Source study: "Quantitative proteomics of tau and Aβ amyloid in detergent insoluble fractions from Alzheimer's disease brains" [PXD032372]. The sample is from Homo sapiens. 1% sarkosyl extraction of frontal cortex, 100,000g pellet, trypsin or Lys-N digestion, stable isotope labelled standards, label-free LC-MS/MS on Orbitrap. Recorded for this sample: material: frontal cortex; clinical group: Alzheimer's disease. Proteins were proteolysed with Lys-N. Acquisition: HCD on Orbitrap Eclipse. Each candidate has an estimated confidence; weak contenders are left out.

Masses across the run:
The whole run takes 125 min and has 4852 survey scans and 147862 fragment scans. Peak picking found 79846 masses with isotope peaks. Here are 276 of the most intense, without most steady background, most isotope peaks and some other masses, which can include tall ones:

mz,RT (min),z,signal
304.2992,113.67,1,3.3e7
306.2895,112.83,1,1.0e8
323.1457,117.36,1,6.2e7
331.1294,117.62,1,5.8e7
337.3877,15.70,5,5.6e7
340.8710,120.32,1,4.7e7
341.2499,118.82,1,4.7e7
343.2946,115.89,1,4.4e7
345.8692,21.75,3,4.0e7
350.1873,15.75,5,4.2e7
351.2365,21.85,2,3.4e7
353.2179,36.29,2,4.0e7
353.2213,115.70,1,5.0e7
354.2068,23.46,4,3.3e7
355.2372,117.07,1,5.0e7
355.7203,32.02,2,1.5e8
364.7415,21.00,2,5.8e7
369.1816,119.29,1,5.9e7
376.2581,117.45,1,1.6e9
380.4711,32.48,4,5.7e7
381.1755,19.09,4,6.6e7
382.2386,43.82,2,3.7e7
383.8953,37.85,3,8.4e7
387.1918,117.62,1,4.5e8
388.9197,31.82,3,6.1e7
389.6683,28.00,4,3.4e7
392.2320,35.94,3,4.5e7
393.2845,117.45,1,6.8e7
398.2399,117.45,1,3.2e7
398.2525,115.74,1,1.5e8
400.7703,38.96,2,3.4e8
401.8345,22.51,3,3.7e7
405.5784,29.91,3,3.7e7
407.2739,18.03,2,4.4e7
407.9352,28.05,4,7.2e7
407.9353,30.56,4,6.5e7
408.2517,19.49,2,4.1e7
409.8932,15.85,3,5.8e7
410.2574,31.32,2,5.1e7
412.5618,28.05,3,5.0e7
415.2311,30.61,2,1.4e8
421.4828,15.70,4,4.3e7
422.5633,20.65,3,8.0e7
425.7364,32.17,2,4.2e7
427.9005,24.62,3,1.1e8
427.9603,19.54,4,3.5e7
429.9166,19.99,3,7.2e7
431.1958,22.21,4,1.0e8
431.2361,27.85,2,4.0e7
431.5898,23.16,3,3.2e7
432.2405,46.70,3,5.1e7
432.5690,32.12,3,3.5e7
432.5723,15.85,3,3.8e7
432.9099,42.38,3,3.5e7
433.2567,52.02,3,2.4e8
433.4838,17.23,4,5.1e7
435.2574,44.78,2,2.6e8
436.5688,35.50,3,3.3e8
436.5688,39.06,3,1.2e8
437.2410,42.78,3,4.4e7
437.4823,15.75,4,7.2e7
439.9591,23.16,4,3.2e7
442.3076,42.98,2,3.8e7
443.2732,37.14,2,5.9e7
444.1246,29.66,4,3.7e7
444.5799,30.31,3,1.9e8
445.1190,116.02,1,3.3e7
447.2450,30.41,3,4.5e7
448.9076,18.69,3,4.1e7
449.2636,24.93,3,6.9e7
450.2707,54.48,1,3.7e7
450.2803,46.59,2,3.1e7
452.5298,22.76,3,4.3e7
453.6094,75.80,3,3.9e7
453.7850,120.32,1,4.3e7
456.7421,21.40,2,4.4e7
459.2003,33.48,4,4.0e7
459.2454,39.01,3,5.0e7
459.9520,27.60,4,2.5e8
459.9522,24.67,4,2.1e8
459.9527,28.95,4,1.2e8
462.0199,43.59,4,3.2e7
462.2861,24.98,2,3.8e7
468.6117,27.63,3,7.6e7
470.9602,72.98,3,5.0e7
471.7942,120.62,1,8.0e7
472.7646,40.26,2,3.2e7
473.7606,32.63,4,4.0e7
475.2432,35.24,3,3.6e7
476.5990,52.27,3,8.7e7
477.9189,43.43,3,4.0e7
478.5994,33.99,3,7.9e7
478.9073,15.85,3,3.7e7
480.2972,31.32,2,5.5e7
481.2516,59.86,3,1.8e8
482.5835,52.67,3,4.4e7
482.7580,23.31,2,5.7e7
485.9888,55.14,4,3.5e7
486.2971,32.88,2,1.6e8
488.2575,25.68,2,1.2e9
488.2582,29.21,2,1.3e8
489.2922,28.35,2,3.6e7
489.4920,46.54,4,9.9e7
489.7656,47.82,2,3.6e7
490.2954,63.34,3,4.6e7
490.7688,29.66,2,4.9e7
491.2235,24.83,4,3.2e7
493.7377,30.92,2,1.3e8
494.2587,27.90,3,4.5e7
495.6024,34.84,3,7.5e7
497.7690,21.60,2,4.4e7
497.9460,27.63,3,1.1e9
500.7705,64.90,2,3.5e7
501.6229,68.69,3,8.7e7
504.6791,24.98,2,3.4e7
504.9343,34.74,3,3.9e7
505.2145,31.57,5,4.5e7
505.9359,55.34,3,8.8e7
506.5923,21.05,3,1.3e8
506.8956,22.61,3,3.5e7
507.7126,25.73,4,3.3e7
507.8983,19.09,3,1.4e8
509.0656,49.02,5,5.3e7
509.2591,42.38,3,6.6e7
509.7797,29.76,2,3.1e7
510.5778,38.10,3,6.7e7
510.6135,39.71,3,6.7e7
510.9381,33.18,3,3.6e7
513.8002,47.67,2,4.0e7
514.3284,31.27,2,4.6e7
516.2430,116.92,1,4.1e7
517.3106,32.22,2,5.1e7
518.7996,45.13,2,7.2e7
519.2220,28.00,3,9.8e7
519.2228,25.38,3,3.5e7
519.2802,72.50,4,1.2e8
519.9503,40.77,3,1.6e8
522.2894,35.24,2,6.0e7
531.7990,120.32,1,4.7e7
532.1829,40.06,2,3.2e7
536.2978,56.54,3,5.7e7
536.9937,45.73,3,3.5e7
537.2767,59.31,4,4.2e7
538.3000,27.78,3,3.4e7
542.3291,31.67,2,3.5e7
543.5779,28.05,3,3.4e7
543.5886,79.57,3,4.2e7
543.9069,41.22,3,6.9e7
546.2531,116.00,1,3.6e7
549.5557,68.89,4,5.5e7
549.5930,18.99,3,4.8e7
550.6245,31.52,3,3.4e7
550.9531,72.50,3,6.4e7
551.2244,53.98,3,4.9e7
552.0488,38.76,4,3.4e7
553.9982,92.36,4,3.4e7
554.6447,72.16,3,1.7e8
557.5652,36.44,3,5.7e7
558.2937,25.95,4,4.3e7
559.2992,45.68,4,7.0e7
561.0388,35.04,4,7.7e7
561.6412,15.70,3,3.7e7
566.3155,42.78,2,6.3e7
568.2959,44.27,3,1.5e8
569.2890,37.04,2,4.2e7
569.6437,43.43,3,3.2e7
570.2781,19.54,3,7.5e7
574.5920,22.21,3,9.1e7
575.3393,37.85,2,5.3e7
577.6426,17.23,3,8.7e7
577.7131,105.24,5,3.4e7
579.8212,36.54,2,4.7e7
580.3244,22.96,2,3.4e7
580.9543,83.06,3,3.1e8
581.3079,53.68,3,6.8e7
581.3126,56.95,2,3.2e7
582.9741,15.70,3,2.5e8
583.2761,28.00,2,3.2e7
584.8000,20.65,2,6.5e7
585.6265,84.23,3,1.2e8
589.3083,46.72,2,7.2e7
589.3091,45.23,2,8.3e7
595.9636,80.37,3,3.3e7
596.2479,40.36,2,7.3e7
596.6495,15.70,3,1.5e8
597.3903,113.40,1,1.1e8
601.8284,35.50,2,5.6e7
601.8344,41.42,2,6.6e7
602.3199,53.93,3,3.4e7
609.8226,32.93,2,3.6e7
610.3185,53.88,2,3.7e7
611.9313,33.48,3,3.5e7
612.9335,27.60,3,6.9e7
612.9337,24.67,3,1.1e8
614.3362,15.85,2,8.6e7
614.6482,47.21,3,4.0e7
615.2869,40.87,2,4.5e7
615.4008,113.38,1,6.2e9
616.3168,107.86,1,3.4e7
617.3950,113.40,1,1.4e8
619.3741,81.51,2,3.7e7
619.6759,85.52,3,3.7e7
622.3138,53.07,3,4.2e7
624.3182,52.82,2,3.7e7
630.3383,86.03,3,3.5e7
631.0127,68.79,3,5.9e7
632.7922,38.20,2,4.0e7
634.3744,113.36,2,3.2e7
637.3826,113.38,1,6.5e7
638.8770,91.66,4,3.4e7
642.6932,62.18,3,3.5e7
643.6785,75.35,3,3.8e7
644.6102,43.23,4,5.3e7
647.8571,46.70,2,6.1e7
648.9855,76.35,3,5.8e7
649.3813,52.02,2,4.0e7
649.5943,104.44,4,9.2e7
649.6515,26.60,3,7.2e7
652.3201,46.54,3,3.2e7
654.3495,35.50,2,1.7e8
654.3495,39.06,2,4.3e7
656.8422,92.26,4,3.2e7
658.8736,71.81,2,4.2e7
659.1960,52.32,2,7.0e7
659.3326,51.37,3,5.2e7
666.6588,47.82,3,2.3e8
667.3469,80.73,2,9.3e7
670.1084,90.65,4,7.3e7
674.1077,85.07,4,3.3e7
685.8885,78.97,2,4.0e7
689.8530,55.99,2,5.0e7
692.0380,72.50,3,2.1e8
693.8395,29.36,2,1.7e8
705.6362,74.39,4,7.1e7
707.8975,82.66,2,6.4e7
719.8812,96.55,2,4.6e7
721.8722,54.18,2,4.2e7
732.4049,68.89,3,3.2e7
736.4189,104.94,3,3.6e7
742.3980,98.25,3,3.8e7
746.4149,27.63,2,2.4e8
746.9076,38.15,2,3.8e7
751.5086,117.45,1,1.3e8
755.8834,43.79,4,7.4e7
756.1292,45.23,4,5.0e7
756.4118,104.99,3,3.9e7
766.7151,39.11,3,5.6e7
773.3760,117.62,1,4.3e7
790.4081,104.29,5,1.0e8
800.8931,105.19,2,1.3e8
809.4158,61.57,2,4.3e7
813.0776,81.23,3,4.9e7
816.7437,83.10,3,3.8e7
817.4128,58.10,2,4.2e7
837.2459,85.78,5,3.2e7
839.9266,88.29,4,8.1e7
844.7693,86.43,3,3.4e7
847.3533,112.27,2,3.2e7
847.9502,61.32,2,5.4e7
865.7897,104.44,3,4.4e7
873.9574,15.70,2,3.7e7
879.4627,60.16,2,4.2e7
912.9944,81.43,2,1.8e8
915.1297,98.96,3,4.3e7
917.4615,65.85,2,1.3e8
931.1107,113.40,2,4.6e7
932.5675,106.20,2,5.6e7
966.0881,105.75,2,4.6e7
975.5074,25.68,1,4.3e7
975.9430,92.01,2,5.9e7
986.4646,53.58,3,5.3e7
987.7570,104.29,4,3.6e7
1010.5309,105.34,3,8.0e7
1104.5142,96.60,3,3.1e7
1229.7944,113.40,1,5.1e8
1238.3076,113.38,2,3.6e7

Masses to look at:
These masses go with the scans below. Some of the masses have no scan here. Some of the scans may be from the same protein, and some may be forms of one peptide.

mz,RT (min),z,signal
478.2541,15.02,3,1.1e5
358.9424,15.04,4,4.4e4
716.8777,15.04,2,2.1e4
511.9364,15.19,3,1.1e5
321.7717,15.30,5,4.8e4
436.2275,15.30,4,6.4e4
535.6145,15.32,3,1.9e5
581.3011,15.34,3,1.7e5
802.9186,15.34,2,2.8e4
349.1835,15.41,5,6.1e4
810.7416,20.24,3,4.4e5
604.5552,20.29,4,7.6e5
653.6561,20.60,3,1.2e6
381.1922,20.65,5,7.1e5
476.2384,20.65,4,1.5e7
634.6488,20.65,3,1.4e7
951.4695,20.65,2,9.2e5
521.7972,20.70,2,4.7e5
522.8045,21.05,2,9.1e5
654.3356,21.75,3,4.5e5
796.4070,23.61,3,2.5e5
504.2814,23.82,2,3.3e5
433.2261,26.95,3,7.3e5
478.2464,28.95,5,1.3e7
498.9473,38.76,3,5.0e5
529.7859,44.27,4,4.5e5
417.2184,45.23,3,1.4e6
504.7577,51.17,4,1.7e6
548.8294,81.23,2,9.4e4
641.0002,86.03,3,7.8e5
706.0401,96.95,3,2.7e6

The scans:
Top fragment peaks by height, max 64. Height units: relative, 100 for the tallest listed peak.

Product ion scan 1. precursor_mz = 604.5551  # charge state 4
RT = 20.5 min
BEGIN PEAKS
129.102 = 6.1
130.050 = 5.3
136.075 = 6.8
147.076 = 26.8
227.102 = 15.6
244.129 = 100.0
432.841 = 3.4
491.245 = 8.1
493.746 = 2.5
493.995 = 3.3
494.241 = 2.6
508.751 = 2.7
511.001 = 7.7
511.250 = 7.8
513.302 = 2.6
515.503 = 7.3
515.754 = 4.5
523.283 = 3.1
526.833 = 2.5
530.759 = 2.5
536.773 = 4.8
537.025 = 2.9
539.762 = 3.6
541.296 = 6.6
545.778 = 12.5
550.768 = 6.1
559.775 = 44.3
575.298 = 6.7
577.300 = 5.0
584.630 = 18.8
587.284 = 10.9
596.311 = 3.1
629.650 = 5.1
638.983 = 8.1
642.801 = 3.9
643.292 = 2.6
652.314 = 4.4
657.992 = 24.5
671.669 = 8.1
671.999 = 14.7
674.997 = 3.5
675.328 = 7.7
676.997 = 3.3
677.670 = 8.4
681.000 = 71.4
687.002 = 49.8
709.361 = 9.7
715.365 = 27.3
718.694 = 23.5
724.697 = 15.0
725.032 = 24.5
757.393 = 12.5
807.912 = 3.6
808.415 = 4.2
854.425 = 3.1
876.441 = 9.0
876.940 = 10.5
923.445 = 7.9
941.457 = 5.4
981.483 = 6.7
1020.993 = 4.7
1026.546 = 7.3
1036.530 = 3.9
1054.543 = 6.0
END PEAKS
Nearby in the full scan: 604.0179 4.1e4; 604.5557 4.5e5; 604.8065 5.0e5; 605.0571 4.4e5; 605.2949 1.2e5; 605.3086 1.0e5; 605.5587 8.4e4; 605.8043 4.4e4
Marked peaks: 147.08 is y1, 244.13 is y2, 757.39 is b7, 981.48 is b9, 491.25 is b9(2+), 559.78 is b10(2+), 807.91 is b15(2+), 876.44 is b16(2+), 584.63 is b16(3+), 638.98 is b17(3+), 657.99 is b18(3+), 687.00 is b19(3+), 724.70 is b20(3+), 130.05 is y1-17, 227.10 is y2-17, 550.77 is b10-18(2+), 1020.99 is b19-18(2+), 129.10 is a1, 136.08 is imm Y, 725.03 is b20(3+) 13C, 808.42 is b15(2+) 13C, 876.94 is b16(2+) 13C
Possible identities:
- [+27.9949]-KRGSGKDSHHPARTAHYGSLPQ: very low
- KRGS[+27.9949]GKDSHHPARTAHYGSLPQ: very low
Positional isomers that this scan does not fully resolve.
Source protein: Myelin basic protein (MBP, P02686), if the peptide is right

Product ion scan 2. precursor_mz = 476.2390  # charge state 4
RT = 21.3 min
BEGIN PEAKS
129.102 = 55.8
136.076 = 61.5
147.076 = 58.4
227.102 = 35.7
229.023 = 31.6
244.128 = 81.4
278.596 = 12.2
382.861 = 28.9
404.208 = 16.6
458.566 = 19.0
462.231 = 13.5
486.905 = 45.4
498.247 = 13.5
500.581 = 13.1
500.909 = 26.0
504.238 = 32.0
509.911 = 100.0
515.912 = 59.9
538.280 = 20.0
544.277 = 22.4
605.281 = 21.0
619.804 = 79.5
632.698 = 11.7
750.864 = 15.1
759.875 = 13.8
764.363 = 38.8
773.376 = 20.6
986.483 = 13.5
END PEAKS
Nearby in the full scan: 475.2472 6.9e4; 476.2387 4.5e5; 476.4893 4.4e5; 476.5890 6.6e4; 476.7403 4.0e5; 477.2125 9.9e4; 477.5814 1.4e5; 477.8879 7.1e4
Marked peaks: 147.08 is y1, 244.13 is b2, 605.28 is b5, 773.38 is b7, 619.80 is b11(2+), 486.91 is b13(3+), 515.91 is b14(3+), 227.10 is b2-17, 764.36 is b14-18(2+), 136.08 is imm Y
Possible identities:
- KDSHHPARTAHYGSLPQ: fairly high
Source protein: Myelin basic protein (MBP, P02686)

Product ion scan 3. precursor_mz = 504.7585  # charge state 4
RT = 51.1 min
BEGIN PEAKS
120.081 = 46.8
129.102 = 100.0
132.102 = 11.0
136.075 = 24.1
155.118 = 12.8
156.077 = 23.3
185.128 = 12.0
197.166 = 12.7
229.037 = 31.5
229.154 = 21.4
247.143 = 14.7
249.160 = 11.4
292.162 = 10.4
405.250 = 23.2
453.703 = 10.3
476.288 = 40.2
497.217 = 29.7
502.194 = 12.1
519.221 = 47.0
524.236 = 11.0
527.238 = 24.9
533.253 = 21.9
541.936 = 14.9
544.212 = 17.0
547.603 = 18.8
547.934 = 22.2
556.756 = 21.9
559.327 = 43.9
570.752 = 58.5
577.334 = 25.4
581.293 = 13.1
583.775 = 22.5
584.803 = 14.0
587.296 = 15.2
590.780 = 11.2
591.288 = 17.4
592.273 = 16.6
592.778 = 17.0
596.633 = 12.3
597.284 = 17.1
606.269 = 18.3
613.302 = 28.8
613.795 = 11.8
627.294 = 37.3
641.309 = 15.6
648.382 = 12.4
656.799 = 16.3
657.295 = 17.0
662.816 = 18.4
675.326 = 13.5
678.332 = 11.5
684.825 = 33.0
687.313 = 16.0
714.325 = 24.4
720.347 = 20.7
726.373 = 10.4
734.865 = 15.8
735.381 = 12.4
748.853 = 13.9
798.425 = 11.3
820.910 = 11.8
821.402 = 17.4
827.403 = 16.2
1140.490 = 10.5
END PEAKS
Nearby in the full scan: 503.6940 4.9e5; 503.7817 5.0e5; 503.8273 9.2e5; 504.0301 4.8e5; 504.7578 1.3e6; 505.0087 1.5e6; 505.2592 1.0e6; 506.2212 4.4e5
Marked peaks: 229.15 is y2, 590.78 is y10(2+), 641.31 is y11(2+), 684.83 is y12(2+), 720.35 is y13(2+), 292.16 is b2, 405.25 is b3, 476.29 is b4, 577.33 is b5, 648.38 is b6, 820.91 is b15(2+), 547.60 is b15(3+), 596.63 is b16(3+), 559.33 is b5-18, 533.25 is b10-17(2+), 120.08 is imm F, 136.08 is imm Y, 547.93 is b15(3+) 13C
Possible identities:
- KYLATASTMDHARHGFLP: high
Source protein: Myelin basic protein (MBP, P02686)

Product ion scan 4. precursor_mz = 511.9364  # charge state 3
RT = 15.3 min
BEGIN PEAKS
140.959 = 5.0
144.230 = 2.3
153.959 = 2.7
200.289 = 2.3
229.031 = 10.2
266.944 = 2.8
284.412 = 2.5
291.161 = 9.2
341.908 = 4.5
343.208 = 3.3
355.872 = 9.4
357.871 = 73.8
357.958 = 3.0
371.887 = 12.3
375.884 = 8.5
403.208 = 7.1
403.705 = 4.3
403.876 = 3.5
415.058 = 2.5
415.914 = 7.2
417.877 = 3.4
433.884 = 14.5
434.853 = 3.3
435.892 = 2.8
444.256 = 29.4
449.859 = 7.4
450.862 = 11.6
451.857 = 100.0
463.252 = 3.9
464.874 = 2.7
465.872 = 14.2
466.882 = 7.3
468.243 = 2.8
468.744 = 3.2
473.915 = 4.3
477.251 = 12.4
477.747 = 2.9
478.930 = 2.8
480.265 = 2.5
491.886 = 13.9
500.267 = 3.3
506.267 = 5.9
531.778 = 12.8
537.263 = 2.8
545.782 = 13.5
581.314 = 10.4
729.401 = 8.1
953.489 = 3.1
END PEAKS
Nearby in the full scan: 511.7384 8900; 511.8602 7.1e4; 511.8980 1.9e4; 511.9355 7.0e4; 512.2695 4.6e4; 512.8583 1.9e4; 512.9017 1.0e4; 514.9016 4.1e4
Marked peaks: 444.26 is y4, 581.31 is y5, 291.16 is y5(2+), 403.21 is y7(2+), 729.40 is b7, 953.49 is b9, 477.25 is b9(2+), 545.78 is b10(2+), 468.24 is b9-18(2+), 468.74 is b9-17(2+), 537.26 is b10-17(2+), 506.27 is p-17(3+)
Possible identities:
- KRGSGKDSHHPART: low
Source protein: Myelin basic protein (MBP, P02686), if the peptide is right

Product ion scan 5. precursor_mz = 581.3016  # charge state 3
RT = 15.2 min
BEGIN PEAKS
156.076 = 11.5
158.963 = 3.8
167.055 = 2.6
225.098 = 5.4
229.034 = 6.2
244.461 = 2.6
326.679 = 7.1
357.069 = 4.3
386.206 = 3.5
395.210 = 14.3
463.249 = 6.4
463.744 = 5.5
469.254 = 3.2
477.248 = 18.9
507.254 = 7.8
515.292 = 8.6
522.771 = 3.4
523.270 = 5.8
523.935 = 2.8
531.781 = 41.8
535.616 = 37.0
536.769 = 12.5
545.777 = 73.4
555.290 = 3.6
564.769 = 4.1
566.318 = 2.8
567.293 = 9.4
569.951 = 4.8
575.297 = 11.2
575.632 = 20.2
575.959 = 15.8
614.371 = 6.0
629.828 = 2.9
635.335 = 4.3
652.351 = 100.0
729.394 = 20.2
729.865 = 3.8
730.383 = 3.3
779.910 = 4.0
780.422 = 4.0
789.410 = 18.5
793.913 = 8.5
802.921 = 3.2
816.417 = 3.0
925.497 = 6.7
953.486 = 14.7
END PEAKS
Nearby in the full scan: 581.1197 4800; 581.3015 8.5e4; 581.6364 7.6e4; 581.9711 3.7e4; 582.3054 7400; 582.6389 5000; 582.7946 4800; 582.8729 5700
Marked peaks: 156.08 is y1, 652.35 is y6, 326.68 is y6(2+), 789.41 is y7, 395.21 is y7(2+), 463.74 is y8(2+), 507.25 is y9(2+), 564.77 is y10(2+), 614.37 is b6, 729.39 is b7, 953.49 is b9, 477.25 is b9(2+), 545.78 is b10(2+), 629.83 is b12(2+), 793.91 is b15(2+), 386.21 is y7-18(2+), 469.25 is b5-17, 536.77 is b10-18(2+), 925.50 is a9, 575.30 is p-18(3+), 575.63 is p-17(3+), 225.10 is internal SH
Possible identities:
- KRGSGKDSHHPARTAH: high
Source protein: Myelin basic protein (MBP, P02686)

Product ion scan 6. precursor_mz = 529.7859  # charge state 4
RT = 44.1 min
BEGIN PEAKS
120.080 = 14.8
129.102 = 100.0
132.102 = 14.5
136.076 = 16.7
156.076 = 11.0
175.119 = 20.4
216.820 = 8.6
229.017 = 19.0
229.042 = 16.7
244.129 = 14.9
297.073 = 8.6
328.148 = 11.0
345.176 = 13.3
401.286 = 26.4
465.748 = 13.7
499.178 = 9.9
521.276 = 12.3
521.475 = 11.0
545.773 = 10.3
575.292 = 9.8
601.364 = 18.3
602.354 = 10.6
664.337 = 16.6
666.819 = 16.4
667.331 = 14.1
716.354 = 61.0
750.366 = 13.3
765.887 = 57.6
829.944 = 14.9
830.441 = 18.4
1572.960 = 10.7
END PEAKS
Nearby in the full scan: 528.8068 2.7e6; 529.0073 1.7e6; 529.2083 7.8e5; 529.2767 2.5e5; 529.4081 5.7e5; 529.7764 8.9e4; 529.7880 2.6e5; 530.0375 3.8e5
Marked peaks: 175.12 is y1, 401.29 is y3, 601.36 is y5, 666.82 is y11(2+), 716.35 is y12(2+), 765.89 is y13(2+), 829.94 is y14(2+), 345.18 is b3, 328.15 is b3-17, 830.44 is y14(2+) 13C
Possible identities:
- KTDIKVVDRDSEEAEIIR: fairly high
Source protein: Poly [ADP-ribose] polymerase 1 (PARP1, P09874)

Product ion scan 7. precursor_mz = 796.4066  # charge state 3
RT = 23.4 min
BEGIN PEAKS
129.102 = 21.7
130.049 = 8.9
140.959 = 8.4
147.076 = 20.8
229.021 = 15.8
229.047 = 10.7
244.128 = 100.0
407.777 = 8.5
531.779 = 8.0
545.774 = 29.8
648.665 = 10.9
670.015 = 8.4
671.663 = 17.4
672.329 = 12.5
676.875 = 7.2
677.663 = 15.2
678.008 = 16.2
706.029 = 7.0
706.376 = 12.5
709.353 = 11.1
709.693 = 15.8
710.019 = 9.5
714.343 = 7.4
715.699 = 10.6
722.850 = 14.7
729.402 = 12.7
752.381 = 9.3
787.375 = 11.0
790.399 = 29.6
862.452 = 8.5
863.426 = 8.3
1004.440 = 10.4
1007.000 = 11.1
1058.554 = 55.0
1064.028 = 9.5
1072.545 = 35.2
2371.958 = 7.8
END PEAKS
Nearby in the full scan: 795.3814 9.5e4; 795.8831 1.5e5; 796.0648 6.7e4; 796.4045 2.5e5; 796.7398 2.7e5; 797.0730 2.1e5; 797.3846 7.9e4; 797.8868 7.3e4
Relative to scan 2, the neutral mass is about 485.27 Da heavier. The peaks in common include that scan's y1. Shifted by that mass, divided by the ion's charge: scan 2's b2 to 729.40 (b7 here), b11(2+) to 862.45 (b16(2+) here).
Marked peaks: 147.08 is y1, 244.13 is y2, 729.40 is b7, 545.77 is b10(2+), 862.45 is b16(2+), 1072.55 is b20(2+), 130.05 is y1-17, 709.35 is y13-17(2+), 1007.00 is b19-18(2+), 1064.03 is b20-17(2+), 790.40 is p-18(3+)
Possible identities:
- KRGSGKDSHHPARTAHYGSLPQ: low
Source protein: Myelin basic protein (MBP, P02686), if the peptide is right

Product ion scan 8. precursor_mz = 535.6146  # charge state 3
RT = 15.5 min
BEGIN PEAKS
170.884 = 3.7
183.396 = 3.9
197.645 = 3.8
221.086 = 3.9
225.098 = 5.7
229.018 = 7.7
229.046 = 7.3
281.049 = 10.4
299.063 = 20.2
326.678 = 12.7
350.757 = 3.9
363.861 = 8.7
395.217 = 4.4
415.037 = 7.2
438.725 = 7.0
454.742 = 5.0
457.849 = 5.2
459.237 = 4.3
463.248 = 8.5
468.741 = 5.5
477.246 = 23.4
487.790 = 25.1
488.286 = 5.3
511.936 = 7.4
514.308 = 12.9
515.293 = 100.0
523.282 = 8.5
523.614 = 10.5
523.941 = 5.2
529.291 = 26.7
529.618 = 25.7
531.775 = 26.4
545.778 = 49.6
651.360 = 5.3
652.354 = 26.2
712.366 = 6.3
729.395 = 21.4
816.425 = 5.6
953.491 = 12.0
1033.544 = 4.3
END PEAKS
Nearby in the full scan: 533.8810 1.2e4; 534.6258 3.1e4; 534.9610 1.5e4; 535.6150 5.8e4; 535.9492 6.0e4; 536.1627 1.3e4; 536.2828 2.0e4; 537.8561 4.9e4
Against scan 5, this peptide measures about 137.06 Da lighter. The two peak together, so the shorter may have broken off the longer in the ion source. Recurring here: scan 5's b7, b9, b9(2+) and b10(2+). Moved by the same mass, divided by the ion's charge: scan 5's y6 to 515.29 (y5 here), y7 to 652.35 (y6 here), y7(2+) to 326.68 (y6(2+) here), y9(2+) to 438.73 (y8(2+) here).
Marked peaks: 515.29 is y5, 652.35 is y6, 326.68 is y6(2+), 438.73 is y8(2+), 729.40 is b7, 816.43 is b8, 953.49 is b9, 477.25 is b9(2+), 545.78 is b10(2+), 712.37 is b7-17, 468.74 is b9-17(2+), 529.62 is p-18(3+), 225.10 is internal SH
Possible identities:
- KRGSGKDSHHPARTA: fairly high
Source protein: Myelin basic protein (MBP, P02686)

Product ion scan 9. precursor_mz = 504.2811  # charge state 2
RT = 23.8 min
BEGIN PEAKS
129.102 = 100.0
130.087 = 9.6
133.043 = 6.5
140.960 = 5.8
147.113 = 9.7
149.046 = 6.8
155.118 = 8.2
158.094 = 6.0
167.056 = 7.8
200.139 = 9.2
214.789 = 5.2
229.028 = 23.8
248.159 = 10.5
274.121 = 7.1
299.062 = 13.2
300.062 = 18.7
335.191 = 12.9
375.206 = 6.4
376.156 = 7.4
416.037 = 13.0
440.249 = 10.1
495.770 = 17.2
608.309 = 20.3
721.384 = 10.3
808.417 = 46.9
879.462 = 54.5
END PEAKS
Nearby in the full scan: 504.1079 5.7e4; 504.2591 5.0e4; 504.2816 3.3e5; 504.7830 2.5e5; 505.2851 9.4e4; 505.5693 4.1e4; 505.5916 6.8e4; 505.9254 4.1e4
Marked peaks: 147.11 is y1, 248.16 is y2, 335.19 is y3, 608.31 is y5, 721.38 is y6, 808.42 is y7, 879.46 is y8, 200.14 is b2, 129.10 is y1-18, 130.09 is y1-17, 495.77 is p-17(2+), 274.12 is internal LC[+57.0215], 133.04 is imm C(cam)
Possible identities:
- KASLC[+57.0215]ISTK: high
Source protein: Poly [ADP-ribose] polymerase 1 (PARP1, P09874)

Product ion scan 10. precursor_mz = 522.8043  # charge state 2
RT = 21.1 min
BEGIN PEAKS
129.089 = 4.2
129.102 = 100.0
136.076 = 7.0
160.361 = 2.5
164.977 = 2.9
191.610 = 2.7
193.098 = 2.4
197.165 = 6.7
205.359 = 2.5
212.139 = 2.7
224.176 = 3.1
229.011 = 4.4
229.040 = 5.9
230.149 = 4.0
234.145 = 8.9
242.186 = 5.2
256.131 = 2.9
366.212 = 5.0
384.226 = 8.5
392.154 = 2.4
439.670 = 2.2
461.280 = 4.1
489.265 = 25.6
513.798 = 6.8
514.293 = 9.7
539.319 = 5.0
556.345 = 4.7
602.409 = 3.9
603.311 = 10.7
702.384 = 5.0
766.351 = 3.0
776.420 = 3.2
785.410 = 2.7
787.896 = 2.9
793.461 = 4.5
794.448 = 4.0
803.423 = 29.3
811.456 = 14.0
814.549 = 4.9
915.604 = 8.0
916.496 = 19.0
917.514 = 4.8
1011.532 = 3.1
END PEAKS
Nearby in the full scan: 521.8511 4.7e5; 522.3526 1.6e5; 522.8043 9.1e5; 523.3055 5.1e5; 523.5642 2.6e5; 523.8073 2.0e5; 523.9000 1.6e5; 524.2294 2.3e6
Marked peaks: 234.15 is y2, 489.27 is y5, 603.31 is y6, 702.38 is y7, 803.42 is y8, 242.19 is b2, 556.35 is b5, 811.46 is b8, 785.41 is y8-18, 224.18 is b2-18, 539.32 is b5-17, 793.46 is b8-18, 794.45 is b8-17, 461.28 is b9-18(2+), 513.80 is p-18(2+), 514.29 is p-17(2+), 212.14 is internal TK-18, 230.15 is internal TK, 256.13 is internal PGT, 384.23 is internal PGTK
Possible identities:
- KLTVNPGTKS: high
Source protein: Poly [ADP-ribose] polymerase 1 (PARP1, P09874)

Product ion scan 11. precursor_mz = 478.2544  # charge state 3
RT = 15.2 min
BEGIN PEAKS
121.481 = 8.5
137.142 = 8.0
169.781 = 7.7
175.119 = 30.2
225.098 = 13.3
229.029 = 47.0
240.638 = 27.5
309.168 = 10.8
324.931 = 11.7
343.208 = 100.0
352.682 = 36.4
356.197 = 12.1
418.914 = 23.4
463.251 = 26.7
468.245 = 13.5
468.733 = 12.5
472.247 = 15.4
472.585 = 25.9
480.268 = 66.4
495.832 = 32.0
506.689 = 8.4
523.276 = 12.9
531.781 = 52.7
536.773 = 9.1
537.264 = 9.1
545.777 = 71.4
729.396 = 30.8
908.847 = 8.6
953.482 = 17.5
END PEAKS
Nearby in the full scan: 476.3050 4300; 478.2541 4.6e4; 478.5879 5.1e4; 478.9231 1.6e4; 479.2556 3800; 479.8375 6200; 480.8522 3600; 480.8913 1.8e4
Relative to scan 8, this peptide measures about 172.08 Da lighter. The peaks in common include scan 8's b7, b9 and b10(2+). Shifted by that mass, divided by the ion's charge: scan 8's y5 to 343.21 (y3 here), y6 to 480.27 (y4 here), y6(2+) to 240.64 (y4(2+) here), y8(2+) to 352.68 (y6(2+) here).
Marked peaks: 175.12 is y1, 343.21 is y3, 480.27 is y4, 240.64 is y4(2+), 309.17 is y5(2+), 352.68 is y6(2+), 729.40 is b7, 953.48 is b9, 545.78 is b10(2+), 356.20 is b7-18(2+), 468.25 is b9-18(2+), 468.73 is b9-17(2+), 536.77 is b10-18(2+), 537.26 is b10-17(2+), 472.25 is p-18(3+), 472.59 is p-17(3+), 225.10 is internal SH
Possible identities:
- KRGSGKDSHHPAR: fairly high
Source protein: Myelin basic protein (MBP, P02686)

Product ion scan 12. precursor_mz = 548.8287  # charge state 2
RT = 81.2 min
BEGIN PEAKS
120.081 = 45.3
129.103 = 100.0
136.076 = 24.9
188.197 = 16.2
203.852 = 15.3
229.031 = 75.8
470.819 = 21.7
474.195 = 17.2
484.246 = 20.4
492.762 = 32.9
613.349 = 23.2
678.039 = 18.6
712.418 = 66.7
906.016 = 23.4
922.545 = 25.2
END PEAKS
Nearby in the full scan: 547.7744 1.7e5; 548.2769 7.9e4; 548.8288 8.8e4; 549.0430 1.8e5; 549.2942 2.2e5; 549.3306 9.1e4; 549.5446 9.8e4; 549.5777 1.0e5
Marked peaks: 613.35 is b6, 712.42 is b7, 922.55 is b9
Possible identities:
- KAWGAVVPLVG: fairly high
Source protein: CYFIP-related Rac1 interactor B (CYRIB, Q9NUQ9)

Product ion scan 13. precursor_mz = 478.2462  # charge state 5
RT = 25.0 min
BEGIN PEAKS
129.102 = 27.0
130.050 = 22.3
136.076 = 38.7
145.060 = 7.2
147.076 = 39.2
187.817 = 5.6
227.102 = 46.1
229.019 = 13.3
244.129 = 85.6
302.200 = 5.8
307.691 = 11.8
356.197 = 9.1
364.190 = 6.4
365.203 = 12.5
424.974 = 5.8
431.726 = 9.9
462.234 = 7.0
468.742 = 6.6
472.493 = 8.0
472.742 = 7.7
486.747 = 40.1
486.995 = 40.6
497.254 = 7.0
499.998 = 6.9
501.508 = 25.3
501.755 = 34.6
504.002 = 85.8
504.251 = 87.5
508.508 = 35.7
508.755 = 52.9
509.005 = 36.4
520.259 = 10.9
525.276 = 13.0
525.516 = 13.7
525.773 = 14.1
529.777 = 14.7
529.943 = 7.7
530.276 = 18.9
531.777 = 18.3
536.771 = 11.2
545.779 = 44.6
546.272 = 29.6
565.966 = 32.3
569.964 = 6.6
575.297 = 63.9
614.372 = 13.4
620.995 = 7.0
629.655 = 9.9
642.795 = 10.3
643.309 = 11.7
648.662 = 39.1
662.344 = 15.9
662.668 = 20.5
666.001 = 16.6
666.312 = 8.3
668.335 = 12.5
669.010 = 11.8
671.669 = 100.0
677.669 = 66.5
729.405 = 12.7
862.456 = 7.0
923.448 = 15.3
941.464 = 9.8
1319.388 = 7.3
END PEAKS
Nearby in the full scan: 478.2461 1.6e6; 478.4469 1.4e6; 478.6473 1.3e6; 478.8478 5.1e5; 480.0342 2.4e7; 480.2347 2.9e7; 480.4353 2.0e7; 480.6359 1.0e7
Relative to scan 2, the neutral mass is about 485.27 Da heavier. Shared peaks include scan 2's y1. Moved by the same mass, divided by the ion's charge: that scan's b2 to 729.41 (b7 here), b11(2+) to 862.46 (b16(2+) here), b13(3+) to 648.66 (b18(3+) here), b14(3+) to 677.67 (b19(3+) here).
Marked peaks: 147.08 is y1, 244.13 is y2, 614.37 is b6, 307.69 is b6(2+), 729.41 is b7, 365.20 is b7(2+), 545.78 is b10(2+), 364.19 is b10(3+), 862.46 is b16(2+), 575.30 is b16(3+), 629.66 is b17(3+), 648.66 is b18(3+), 677.67 is b19(3+), 130.05 is y1-17, 227.10 is y2-17, 356.20 is b7-18(2+), 468.74 is b9-17(2+), 536.77 is b10-18(2+), 136.08 is imm Y
Possible identities:
- KRGSGKDSHHPARTAHYGSLPQ: fairly high
Source protein: Myelin basic protein (MBP, P02686)

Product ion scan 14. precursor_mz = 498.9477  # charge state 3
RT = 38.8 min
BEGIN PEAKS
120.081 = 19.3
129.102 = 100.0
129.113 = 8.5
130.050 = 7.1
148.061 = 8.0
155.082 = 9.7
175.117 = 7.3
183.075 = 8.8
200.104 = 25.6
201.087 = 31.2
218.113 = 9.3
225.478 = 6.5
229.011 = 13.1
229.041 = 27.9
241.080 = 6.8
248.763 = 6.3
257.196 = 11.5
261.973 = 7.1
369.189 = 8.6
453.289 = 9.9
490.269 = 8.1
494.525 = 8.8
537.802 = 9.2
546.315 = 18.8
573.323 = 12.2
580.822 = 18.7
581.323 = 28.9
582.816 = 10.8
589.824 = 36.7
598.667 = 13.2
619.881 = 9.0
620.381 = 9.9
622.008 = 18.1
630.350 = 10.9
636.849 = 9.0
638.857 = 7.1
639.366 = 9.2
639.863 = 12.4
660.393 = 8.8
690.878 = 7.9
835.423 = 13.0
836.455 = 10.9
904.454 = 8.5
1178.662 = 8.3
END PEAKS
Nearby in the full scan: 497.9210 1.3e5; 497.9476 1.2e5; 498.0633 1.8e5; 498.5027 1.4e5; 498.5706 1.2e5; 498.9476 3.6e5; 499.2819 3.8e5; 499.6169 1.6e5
Marked peaks: 218.11 is y2, 257.20 is b2, 129.10 is b2(2+), 453.29 is b8(2+), 546.32 is b10(2+), 1178.66 is b11, 589.82 is b11(2+), 639.37 is b12(2+), 200.10 is y2-18, 201.09 is y2-17, 537.80 is b10-17(2+), 580.82 is b11-18(2+), 581.32 is b11-17(2+), 630.35 is b12-18(2+), 639.86 is b12(2+) 13C
Possible identities:
- KKPPLLNNADSVQA: fairly high
Source protein: Poly [ADP-ribose] polymerase 1 (PARP1, P09874)

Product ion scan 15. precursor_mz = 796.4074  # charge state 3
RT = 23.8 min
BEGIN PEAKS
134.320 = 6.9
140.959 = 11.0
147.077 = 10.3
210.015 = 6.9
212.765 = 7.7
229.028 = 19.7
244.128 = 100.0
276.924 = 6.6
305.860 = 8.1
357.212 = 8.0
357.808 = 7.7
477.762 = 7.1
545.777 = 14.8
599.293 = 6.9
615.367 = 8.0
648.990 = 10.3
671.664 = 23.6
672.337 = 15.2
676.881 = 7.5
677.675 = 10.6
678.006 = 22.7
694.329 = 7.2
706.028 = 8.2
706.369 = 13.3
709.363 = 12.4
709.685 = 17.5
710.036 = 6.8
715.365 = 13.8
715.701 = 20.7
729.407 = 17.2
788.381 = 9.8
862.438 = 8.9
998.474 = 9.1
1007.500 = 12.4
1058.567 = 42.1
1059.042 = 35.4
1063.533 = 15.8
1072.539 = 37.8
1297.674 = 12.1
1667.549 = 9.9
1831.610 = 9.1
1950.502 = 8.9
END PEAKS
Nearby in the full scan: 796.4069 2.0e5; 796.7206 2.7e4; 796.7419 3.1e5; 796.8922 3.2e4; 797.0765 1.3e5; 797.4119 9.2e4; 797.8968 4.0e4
The same neutral mass as scan 13, in a different charge state. The peaks in common include scan 13's b7, b10(2+), b16(2+), y1 and y2.
Marked peaks: 147.08 is y1, 244.13 is y2, 357.21 is y3, 1297.67 is y12, 729.41 is b7, 545.78 is b10(2+), 862.44 is b16(2+), 1072.54 is b20(2+), 709.36 is y13-17(2+), 1007.50 is b19-17(2+), 1063.53 is b20-18(2+)
Possible identities:
- KRGSGKDSHHPARTAHYGSLPQ: fairly high
Source protein: Myelin basic protein (MBP, P02686)

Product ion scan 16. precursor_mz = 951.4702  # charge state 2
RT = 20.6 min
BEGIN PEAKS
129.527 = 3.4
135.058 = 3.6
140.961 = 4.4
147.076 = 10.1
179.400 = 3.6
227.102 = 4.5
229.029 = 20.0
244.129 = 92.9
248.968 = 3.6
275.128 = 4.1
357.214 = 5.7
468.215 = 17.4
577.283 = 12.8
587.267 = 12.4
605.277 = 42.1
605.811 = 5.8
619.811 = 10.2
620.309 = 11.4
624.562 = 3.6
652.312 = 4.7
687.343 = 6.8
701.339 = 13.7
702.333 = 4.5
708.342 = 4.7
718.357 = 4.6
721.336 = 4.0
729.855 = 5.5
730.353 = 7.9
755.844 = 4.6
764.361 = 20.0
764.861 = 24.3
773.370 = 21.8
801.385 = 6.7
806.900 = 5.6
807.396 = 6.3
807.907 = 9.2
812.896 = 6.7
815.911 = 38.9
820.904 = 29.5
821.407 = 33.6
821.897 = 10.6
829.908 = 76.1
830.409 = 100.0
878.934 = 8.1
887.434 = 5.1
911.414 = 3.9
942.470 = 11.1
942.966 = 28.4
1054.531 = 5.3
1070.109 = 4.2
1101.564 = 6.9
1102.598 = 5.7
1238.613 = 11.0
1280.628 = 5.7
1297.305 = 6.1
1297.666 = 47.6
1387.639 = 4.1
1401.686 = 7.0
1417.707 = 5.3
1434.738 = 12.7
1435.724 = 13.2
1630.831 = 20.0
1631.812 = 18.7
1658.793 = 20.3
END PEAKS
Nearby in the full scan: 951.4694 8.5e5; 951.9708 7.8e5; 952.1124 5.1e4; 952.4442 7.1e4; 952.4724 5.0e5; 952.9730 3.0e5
Same neutral mass as scan 2, at another charge. Shared peaks include that scan's b2, b5, b7, b11(2+) and y1.
Marked peaks: 147.08 is y1, 357.21 is y3, 801.39 is y7, 1297.67 is y12, 1434.74 is y13, 887.43 is y16(2+), 244.13 is b2, 468.22 is b4, 605.28 is b5, 702.33 is b6, 773.37 is b7, 1101.56 is b10, 1238.61 is b11, 619.81 is b11(2+), 1401.69 is b12, 701.34 is b12(2+), 729.86 is b13(2+), 1658.79 is b15, 829.91 is b15(2+), 1280.63 is y12-17, 1417.71 is y13-17, 227.10 is b2-17, 587.27 is b5-18, 721.34 is b13-17(2+), 764.36 is b14-18(2+), 764.86 is b14-17(2+), 820.90 is b15-18(2+), 821.41 is b15-17(2+), 577.28 is a5, 1630.83 is a15, 942.47 is p-18(2+), 942.97 is p-17(2+), 620.31 is b11(2+) 13C, 730.35 is b13(2+) 13C, 830.41 is b15(2+) 13C
Possible identities:
- KDSHHPARTAHYGSLPQ: high
Source protein: Myelin basic protein (MBP, P02686)

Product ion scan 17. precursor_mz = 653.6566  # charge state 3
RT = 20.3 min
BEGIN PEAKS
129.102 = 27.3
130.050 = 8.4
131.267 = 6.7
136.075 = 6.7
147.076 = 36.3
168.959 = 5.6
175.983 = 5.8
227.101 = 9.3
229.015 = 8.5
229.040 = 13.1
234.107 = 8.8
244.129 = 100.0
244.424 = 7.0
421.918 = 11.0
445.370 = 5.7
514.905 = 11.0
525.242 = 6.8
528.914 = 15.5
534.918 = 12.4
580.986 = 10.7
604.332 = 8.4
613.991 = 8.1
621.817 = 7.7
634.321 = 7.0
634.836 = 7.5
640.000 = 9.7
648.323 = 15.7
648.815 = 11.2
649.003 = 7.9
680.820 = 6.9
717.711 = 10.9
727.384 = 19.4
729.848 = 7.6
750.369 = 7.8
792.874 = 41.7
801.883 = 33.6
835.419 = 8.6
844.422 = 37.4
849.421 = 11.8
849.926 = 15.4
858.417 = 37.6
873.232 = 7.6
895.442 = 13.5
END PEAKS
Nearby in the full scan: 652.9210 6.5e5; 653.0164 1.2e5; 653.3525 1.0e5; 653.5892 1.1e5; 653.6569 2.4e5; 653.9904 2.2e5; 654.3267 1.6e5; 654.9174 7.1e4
Relative to scan 16, the neutral mass is about 57.02 Da heavier. Recurring here: that scan's y1. Shifted by that mass, divided by the ion's charge: that scan's b4 to 525.24 (b5 here), b11(2+) to 648.32 (b12(2+) here), b12(2+) to 729.85 (b13(2+) here), b15(2+) to 858.42 (b16(2+) here).
Marked peaks: 147.08 is y1, 244.13 is y2, 525.24 is b5, 648.32 is b12(2+), 729.85 is b13(2+), 801.88 is b15(2+), 858.42 is b16(2+), 130.05 is y1-17, 227.10 is y2-17, 792.87 is b15-18(2+), 849.42 is b16-18(2+), 136.08 is imm Y, 849.93 is b16-18(2+) 13C
Possible identities:
- GKDSHHPARTAHYGSLPQ: medium
- KDSH[+57.0215]HPARTAHYGSLPQ: very low
- KD[+57.0215]SHHPARTAHYGSLPQ: very low

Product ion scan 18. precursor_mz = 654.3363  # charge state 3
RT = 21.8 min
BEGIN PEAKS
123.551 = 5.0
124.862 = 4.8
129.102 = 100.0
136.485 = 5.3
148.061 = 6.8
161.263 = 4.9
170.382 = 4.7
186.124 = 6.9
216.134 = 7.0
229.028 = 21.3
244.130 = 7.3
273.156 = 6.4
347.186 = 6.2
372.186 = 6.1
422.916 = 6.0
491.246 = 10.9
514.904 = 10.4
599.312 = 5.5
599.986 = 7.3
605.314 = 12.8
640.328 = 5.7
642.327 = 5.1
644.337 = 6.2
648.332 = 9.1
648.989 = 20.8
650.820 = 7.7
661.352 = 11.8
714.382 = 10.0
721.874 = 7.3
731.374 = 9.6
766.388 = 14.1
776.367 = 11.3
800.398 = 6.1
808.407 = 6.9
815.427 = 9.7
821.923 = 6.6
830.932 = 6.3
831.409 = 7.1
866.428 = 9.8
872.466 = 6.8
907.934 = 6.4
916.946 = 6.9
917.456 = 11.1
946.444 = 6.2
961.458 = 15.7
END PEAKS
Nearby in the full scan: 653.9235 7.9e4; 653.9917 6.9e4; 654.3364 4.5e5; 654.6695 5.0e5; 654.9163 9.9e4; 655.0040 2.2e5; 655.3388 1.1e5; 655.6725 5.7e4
Marked peaks: 148.06 is y1, 491.25 is y5, 661.35 is y7, 961.46 is y10, 766.39 is y17(2+), 866.43 is y19(2+), 916.95 is y20(2+), 714.38 is b8, 815.43 is b9, 650.82 is b14(2+), 648.33 is p-18(3+), 273.16 is internal GSK
Possible identities:
- KTAEAGGVTGKGQDGIGSKAE: high
Source protein: Poly [ADP-ribose] polymerase 1 (PARP1, P09874)

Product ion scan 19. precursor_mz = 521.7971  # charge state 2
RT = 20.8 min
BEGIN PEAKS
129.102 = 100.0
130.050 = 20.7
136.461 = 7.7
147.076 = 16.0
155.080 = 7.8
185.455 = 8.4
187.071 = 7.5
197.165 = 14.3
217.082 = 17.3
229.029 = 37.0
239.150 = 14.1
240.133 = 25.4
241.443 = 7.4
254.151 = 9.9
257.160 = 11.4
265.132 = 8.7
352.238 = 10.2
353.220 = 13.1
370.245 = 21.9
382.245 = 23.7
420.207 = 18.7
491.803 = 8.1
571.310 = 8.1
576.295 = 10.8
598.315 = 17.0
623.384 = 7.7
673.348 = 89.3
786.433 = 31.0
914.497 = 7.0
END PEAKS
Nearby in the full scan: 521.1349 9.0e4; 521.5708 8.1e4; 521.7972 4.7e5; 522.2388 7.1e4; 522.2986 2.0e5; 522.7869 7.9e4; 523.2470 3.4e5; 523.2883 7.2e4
Marked peaks: 420.21 is y4, 576.30 is y6, 673.35 is y7, 786.43 is y8, 914.50 is y9, 257.16 is b2, 370.25 is b3, 623.38 is b6, 187.07 is y2-18, 239.15 is b2-18, 240.13 is b2-17, 353.22 is b3-17, 254.15 is b5-17(2+), 155.08 is internal PG, 217.08 is internal SE, 382.25 is internal PGVK, 598.32 is internal PGVKSE
Possible identities:
- KQLPGVKSEG: high
Source protein: Poly [ADP-ribose] polymerase 1 (PARP1, P09874)

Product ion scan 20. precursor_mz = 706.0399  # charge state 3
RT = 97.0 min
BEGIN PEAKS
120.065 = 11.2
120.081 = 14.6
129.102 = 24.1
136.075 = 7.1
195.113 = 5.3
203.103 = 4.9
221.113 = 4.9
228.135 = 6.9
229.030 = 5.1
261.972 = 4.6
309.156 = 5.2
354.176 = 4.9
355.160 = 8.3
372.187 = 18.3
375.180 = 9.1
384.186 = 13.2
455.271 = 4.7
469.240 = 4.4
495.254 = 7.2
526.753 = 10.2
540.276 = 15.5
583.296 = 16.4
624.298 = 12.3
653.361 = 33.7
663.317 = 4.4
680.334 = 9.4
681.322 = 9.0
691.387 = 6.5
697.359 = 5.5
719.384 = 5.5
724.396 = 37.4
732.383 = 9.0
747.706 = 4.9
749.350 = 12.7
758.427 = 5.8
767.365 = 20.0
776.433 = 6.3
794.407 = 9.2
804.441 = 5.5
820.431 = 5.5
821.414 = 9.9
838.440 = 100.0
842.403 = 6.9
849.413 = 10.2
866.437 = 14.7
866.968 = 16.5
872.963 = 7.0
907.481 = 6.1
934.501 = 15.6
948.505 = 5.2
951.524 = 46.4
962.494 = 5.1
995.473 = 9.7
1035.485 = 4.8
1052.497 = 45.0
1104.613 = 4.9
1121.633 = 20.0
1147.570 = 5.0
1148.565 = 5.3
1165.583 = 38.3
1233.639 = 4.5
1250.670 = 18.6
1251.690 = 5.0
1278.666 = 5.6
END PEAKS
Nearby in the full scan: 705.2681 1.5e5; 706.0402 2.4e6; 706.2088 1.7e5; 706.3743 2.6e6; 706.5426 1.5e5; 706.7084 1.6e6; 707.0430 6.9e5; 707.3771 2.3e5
Marked peaks: 120.07 is y1, 221.11 is y2, 540.28 is y4, 653.36 is y5, 724.40 is y6, 838.44 is y7, 951.52 is y8, 1121.63 is y10, 1250.67 is y11, 872.96 is y16(2+), 372.19 is b3, 469.24 is b4, 680.33 is b6, 767.37 is b7, 384.19 is b7(2+), 866.44 is b8, 995.47 is b9, 1052.50 is b10, 526.75 is b10(2+), 1165.58 is b11, 583.30 is b11(2+), 1278.67 is b12, 732.38 is b14(2+), 866.97 is b16(2+), 948.51 is b17(2+), 203.10 is y2-18, 820.43 is y7-18, 821.41 is y7-17, 934.50 is y8-17, 1233.64 is y11-17, 354.18 is b3-18, 355.16 is b3-17, 749.35 is b7-18, 375.18 is b7-18(2+), 849.41 is b8-17, 1147.57 is b11-18, 1148.57 is b11-17, 195.11 is internal PP, 228.14 is internal LN, 309.16 is internal PPN, 455.27 is internal NALR, 495.25 is internal PPNSV, 624.30 is internal PPNSVE, 136.08 is imm Y
Possible identities:
- KDQPPNSVEGLLNALRYTT: high
Source protein: CYFIP-related Rac1 interactor B (CYRIB, Q9NUQ9)

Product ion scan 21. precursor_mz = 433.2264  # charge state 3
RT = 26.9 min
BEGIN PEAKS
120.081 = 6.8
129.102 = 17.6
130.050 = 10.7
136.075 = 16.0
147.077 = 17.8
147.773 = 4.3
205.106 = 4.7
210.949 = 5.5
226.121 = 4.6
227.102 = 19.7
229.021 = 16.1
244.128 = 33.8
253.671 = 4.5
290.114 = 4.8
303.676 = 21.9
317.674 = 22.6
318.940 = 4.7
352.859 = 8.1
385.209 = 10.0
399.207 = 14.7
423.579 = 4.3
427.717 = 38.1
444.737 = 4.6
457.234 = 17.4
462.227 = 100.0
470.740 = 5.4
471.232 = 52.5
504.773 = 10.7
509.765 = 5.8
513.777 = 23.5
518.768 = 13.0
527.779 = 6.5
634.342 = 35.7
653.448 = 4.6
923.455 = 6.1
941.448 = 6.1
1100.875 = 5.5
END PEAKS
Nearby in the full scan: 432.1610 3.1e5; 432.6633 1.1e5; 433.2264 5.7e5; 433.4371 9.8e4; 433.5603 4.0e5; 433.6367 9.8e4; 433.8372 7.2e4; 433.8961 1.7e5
Against scan 16, the neutral mass is about 604.27 Da lighter. Shared peaks include scan 16's y1. Moved by the same mass, divided by the ion's charge: scan 16's b11 to 634.34 (b6 here), b11(2+) to 317.67 (b6(2+) here), b12(2+) to 399.21 (b7(2+) here), b13(2+) to 427.72 (b8(2+) here), b15(2+) to 527.78 (b10(2+) here).
Marked peaks: 147.08 is y1, 244.13 is y2, 634.34 is b6, 317.67 is b6(2+), 399.21 is b7(2+), 427.72 is b8(2+), 941.45 is b9, 471.23 is b9(2+), 527.78 is b10(2+), 130.05 is y1-17, 227.10 is y2-17, 923.46 is b9-18, 462.23 is b9-18(2+), 518.77 is b10-18(2+), 136.08 is imm Y
Possible identities:
- PARTAHYGSLPQ: high
Source protein: Myelin basic protein (MBP, P02686)

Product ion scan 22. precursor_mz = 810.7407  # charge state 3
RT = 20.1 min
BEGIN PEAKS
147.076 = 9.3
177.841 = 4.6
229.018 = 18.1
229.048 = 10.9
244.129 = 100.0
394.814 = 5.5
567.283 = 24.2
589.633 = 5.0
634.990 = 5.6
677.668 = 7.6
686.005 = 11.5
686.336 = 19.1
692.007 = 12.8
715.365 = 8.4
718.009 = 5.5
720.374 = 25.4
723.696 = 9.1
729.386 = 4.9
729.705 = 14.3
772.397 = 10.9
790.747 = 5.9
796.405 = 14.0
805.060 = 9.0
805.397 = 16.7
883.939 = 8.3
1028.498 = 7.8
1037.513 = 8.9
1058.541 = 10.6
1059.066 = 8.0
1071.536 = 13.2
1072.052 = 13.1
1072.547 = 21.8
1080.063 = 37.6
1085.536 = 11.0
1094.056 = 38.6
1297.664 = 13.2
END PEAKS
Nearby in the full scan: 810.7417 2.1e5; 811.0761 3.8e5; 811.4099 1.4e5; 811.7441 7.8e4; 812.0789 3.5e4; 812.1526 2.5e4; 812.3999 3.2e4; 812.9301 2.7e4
Marked peaks: 147.08 is y1, 244.13 is y2, 1297.66 is y12, 772.40 is b7, 567.28 is b10(2+), 729.39 is b13(2+), 883.94 is b16(2+), 1037.51 is b19(2+), 1094.06 is b20(2+), 720.37 is b13-18(2+), 1028.50 is b19-18(2+), 1085.54 is b20-17(2+), 805.06 is p-17(3+), 805.40 is p-17(3+) 13C
Possible identities:
- [+43.0058]-KRGSGKDSHHPARTAHYGSLPQ: very low
- K[+43.0058]RGSGKDSHHPARTAHYGSLPQ: very low
Positional isomers that this scan does not fully resolve.
Source protein: Myelin basic protein (MBP, P02686), if the peptide is right

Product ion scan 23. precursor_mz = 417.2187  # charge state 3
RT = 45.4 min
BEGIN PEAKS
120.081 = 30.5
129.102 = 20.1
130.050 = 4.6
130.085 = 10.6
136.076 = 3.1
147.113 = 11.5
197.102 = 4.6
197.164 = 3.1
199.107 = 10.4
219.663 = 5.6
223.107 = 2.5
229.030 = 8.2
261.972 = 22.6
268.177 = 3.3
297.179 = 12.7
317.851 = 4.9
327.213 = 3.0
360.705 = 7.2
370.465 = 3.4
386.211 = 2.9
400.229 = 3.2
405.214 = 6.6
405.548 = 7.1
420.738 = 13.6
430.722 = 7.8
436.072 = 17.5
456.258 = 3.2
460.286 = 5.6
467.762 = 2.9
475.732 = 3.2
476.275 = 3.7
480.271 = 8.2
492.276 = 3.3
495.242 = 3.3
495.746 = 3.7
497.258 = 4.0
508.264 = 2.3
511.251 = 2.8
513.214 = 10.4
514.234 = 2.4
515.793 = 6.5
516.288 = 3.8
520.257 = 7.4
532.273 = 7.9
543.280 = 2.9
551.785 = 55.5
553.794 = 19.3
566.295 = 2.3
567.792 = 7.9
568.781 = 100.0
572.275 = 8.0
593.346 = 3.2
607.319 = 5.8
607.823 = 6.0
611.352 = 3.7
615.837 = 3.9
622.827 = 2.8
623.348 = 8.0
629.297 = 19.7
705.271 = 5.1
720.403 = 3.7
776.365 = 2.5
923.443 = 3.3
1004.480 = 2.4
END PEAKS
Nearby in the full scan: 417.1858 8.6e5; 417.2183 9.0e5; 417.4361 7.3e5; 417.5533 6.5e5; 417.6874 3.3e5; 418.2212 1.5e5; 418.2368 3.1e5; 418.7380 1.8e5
Marked peaks: 400.23 is y4, 572.28 is y6, 629.30 is y7, 776.37 is y8, 568.78 is y11(2+), 327.21 is b3, 532.27 is b10(2+), 567.79 is b11(2+), 508.26 is internal GRFF, 120.08 is imm F
Possible identities:
- IGRFFGGDRGAP: high
Source protein: Myelin basic protein (MBP, P02686)

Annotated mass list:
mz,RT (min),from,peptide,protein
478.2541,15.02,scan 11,KRGSGKDSHHPAR,MBP
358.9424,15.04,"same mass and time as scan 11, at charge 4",KRGSGKDSHHPAR,MBP
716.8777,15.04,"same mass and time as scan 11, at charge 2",KRGSGKDSHHPAR,MBP
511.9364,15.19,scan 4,KRGSGKDSHHPART (uncertain),"MBP, if the peptide is right"
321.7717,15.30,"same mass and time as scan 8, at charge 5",KRGSGKDSHHPARTA,MBP
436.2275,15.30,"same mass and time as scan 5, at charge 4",KRGSGKDSHHPARTAH,MBP
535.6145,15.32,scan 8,KRGSGKDSHHPARTA,MBP
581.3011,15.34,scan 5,KRGSGKDSHHPARTAH,MBP
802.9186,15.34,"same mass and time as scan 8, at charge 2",KRGSGKDSHHPARTA,MBP
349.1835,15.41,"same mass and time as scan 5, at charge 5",KRGSGKDSHHPARTAH,MBP
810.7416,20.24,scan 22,[+43.0058]-KRGSGKDSHHPARTAHYGSLPQ (only a guess),"MBP, if the peptide is right"
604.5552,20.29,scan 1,[+27.9949]-KRGSGKDSHHPARTAHYGSLPQ (only a guess),"MBP, if the peptide is right"
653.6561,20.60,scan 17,GKDSHHPARTAHYGSLPQ (uncertain),-
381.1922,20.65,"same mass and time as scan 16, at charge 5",KDSHHPARTAHYGSLPQ,MBP
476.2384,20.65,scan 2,KDSHHPARTAHYGSLPQ,MBP
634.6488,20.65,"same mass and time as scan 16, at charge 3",KDSHHPARTAHYGSLPQ,MBP
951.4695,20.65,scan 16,KDSHHPARTAHYGSLPQ,MBP
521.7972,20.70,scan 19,KQLPGVKSEG,PARP1
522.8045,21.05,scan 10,KLTVNPGTKS,PARP1
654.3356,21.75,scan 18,KTAEAGGVTGKGQDGIGSKAE,PARP1
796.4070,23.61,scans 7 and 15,KRGSGKDSHHPARTAHYGSLPQ,MBP
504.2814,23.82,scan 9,KASLC[+57.0215]ISTK,PARP1
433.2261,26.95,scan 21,PARTAHYGSLPQ,MBP
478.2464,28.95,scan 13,KRGSGKDSHHPARTAHYGSLPQ,MBP
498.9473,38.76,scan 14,KKPPLLNNADSVQA,PARP1
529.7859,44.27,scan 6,KTDIKVVDRDSEEAEIIR,PARP1
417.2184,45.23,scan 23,IGRFFGGDRGAP,MBP
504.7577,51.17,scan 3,KYLATASTMDHARHGFLP,MBP
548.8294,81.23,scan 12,KAWGAVVPLVG,CYRIB
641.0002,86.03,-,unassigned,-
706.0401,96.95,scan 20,KDQPPNSVEGLLNALRYTT,CYRIB

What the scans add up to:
- Scans 2, 3, 5, 8, 11, 13, 15, 16, 21 and 23: 8 peptides of Myelin basic protein (MBP, P02686). These scans cover residues 147-164 and 175-208 of its 304 residues. Scans 1, 4, 7 and 22 may belong here too.
- Scans 6, 9, 10, 14, 18 and 19: 6 peptides of Poly [ADP-ribose] polymerase 1 (PARP1, P09874). These scans cover residues 87-107, 197-206, 425-433, 654-663, 747-760 and 798-815 of its 1014 residues.
- Scans 12 and 20: 2 peptides of CYFIP-related Rac1 interactor B (CYRIB, Q9NUQ9). These scans cover residues 78-88 and 289-307 of its 324 residues.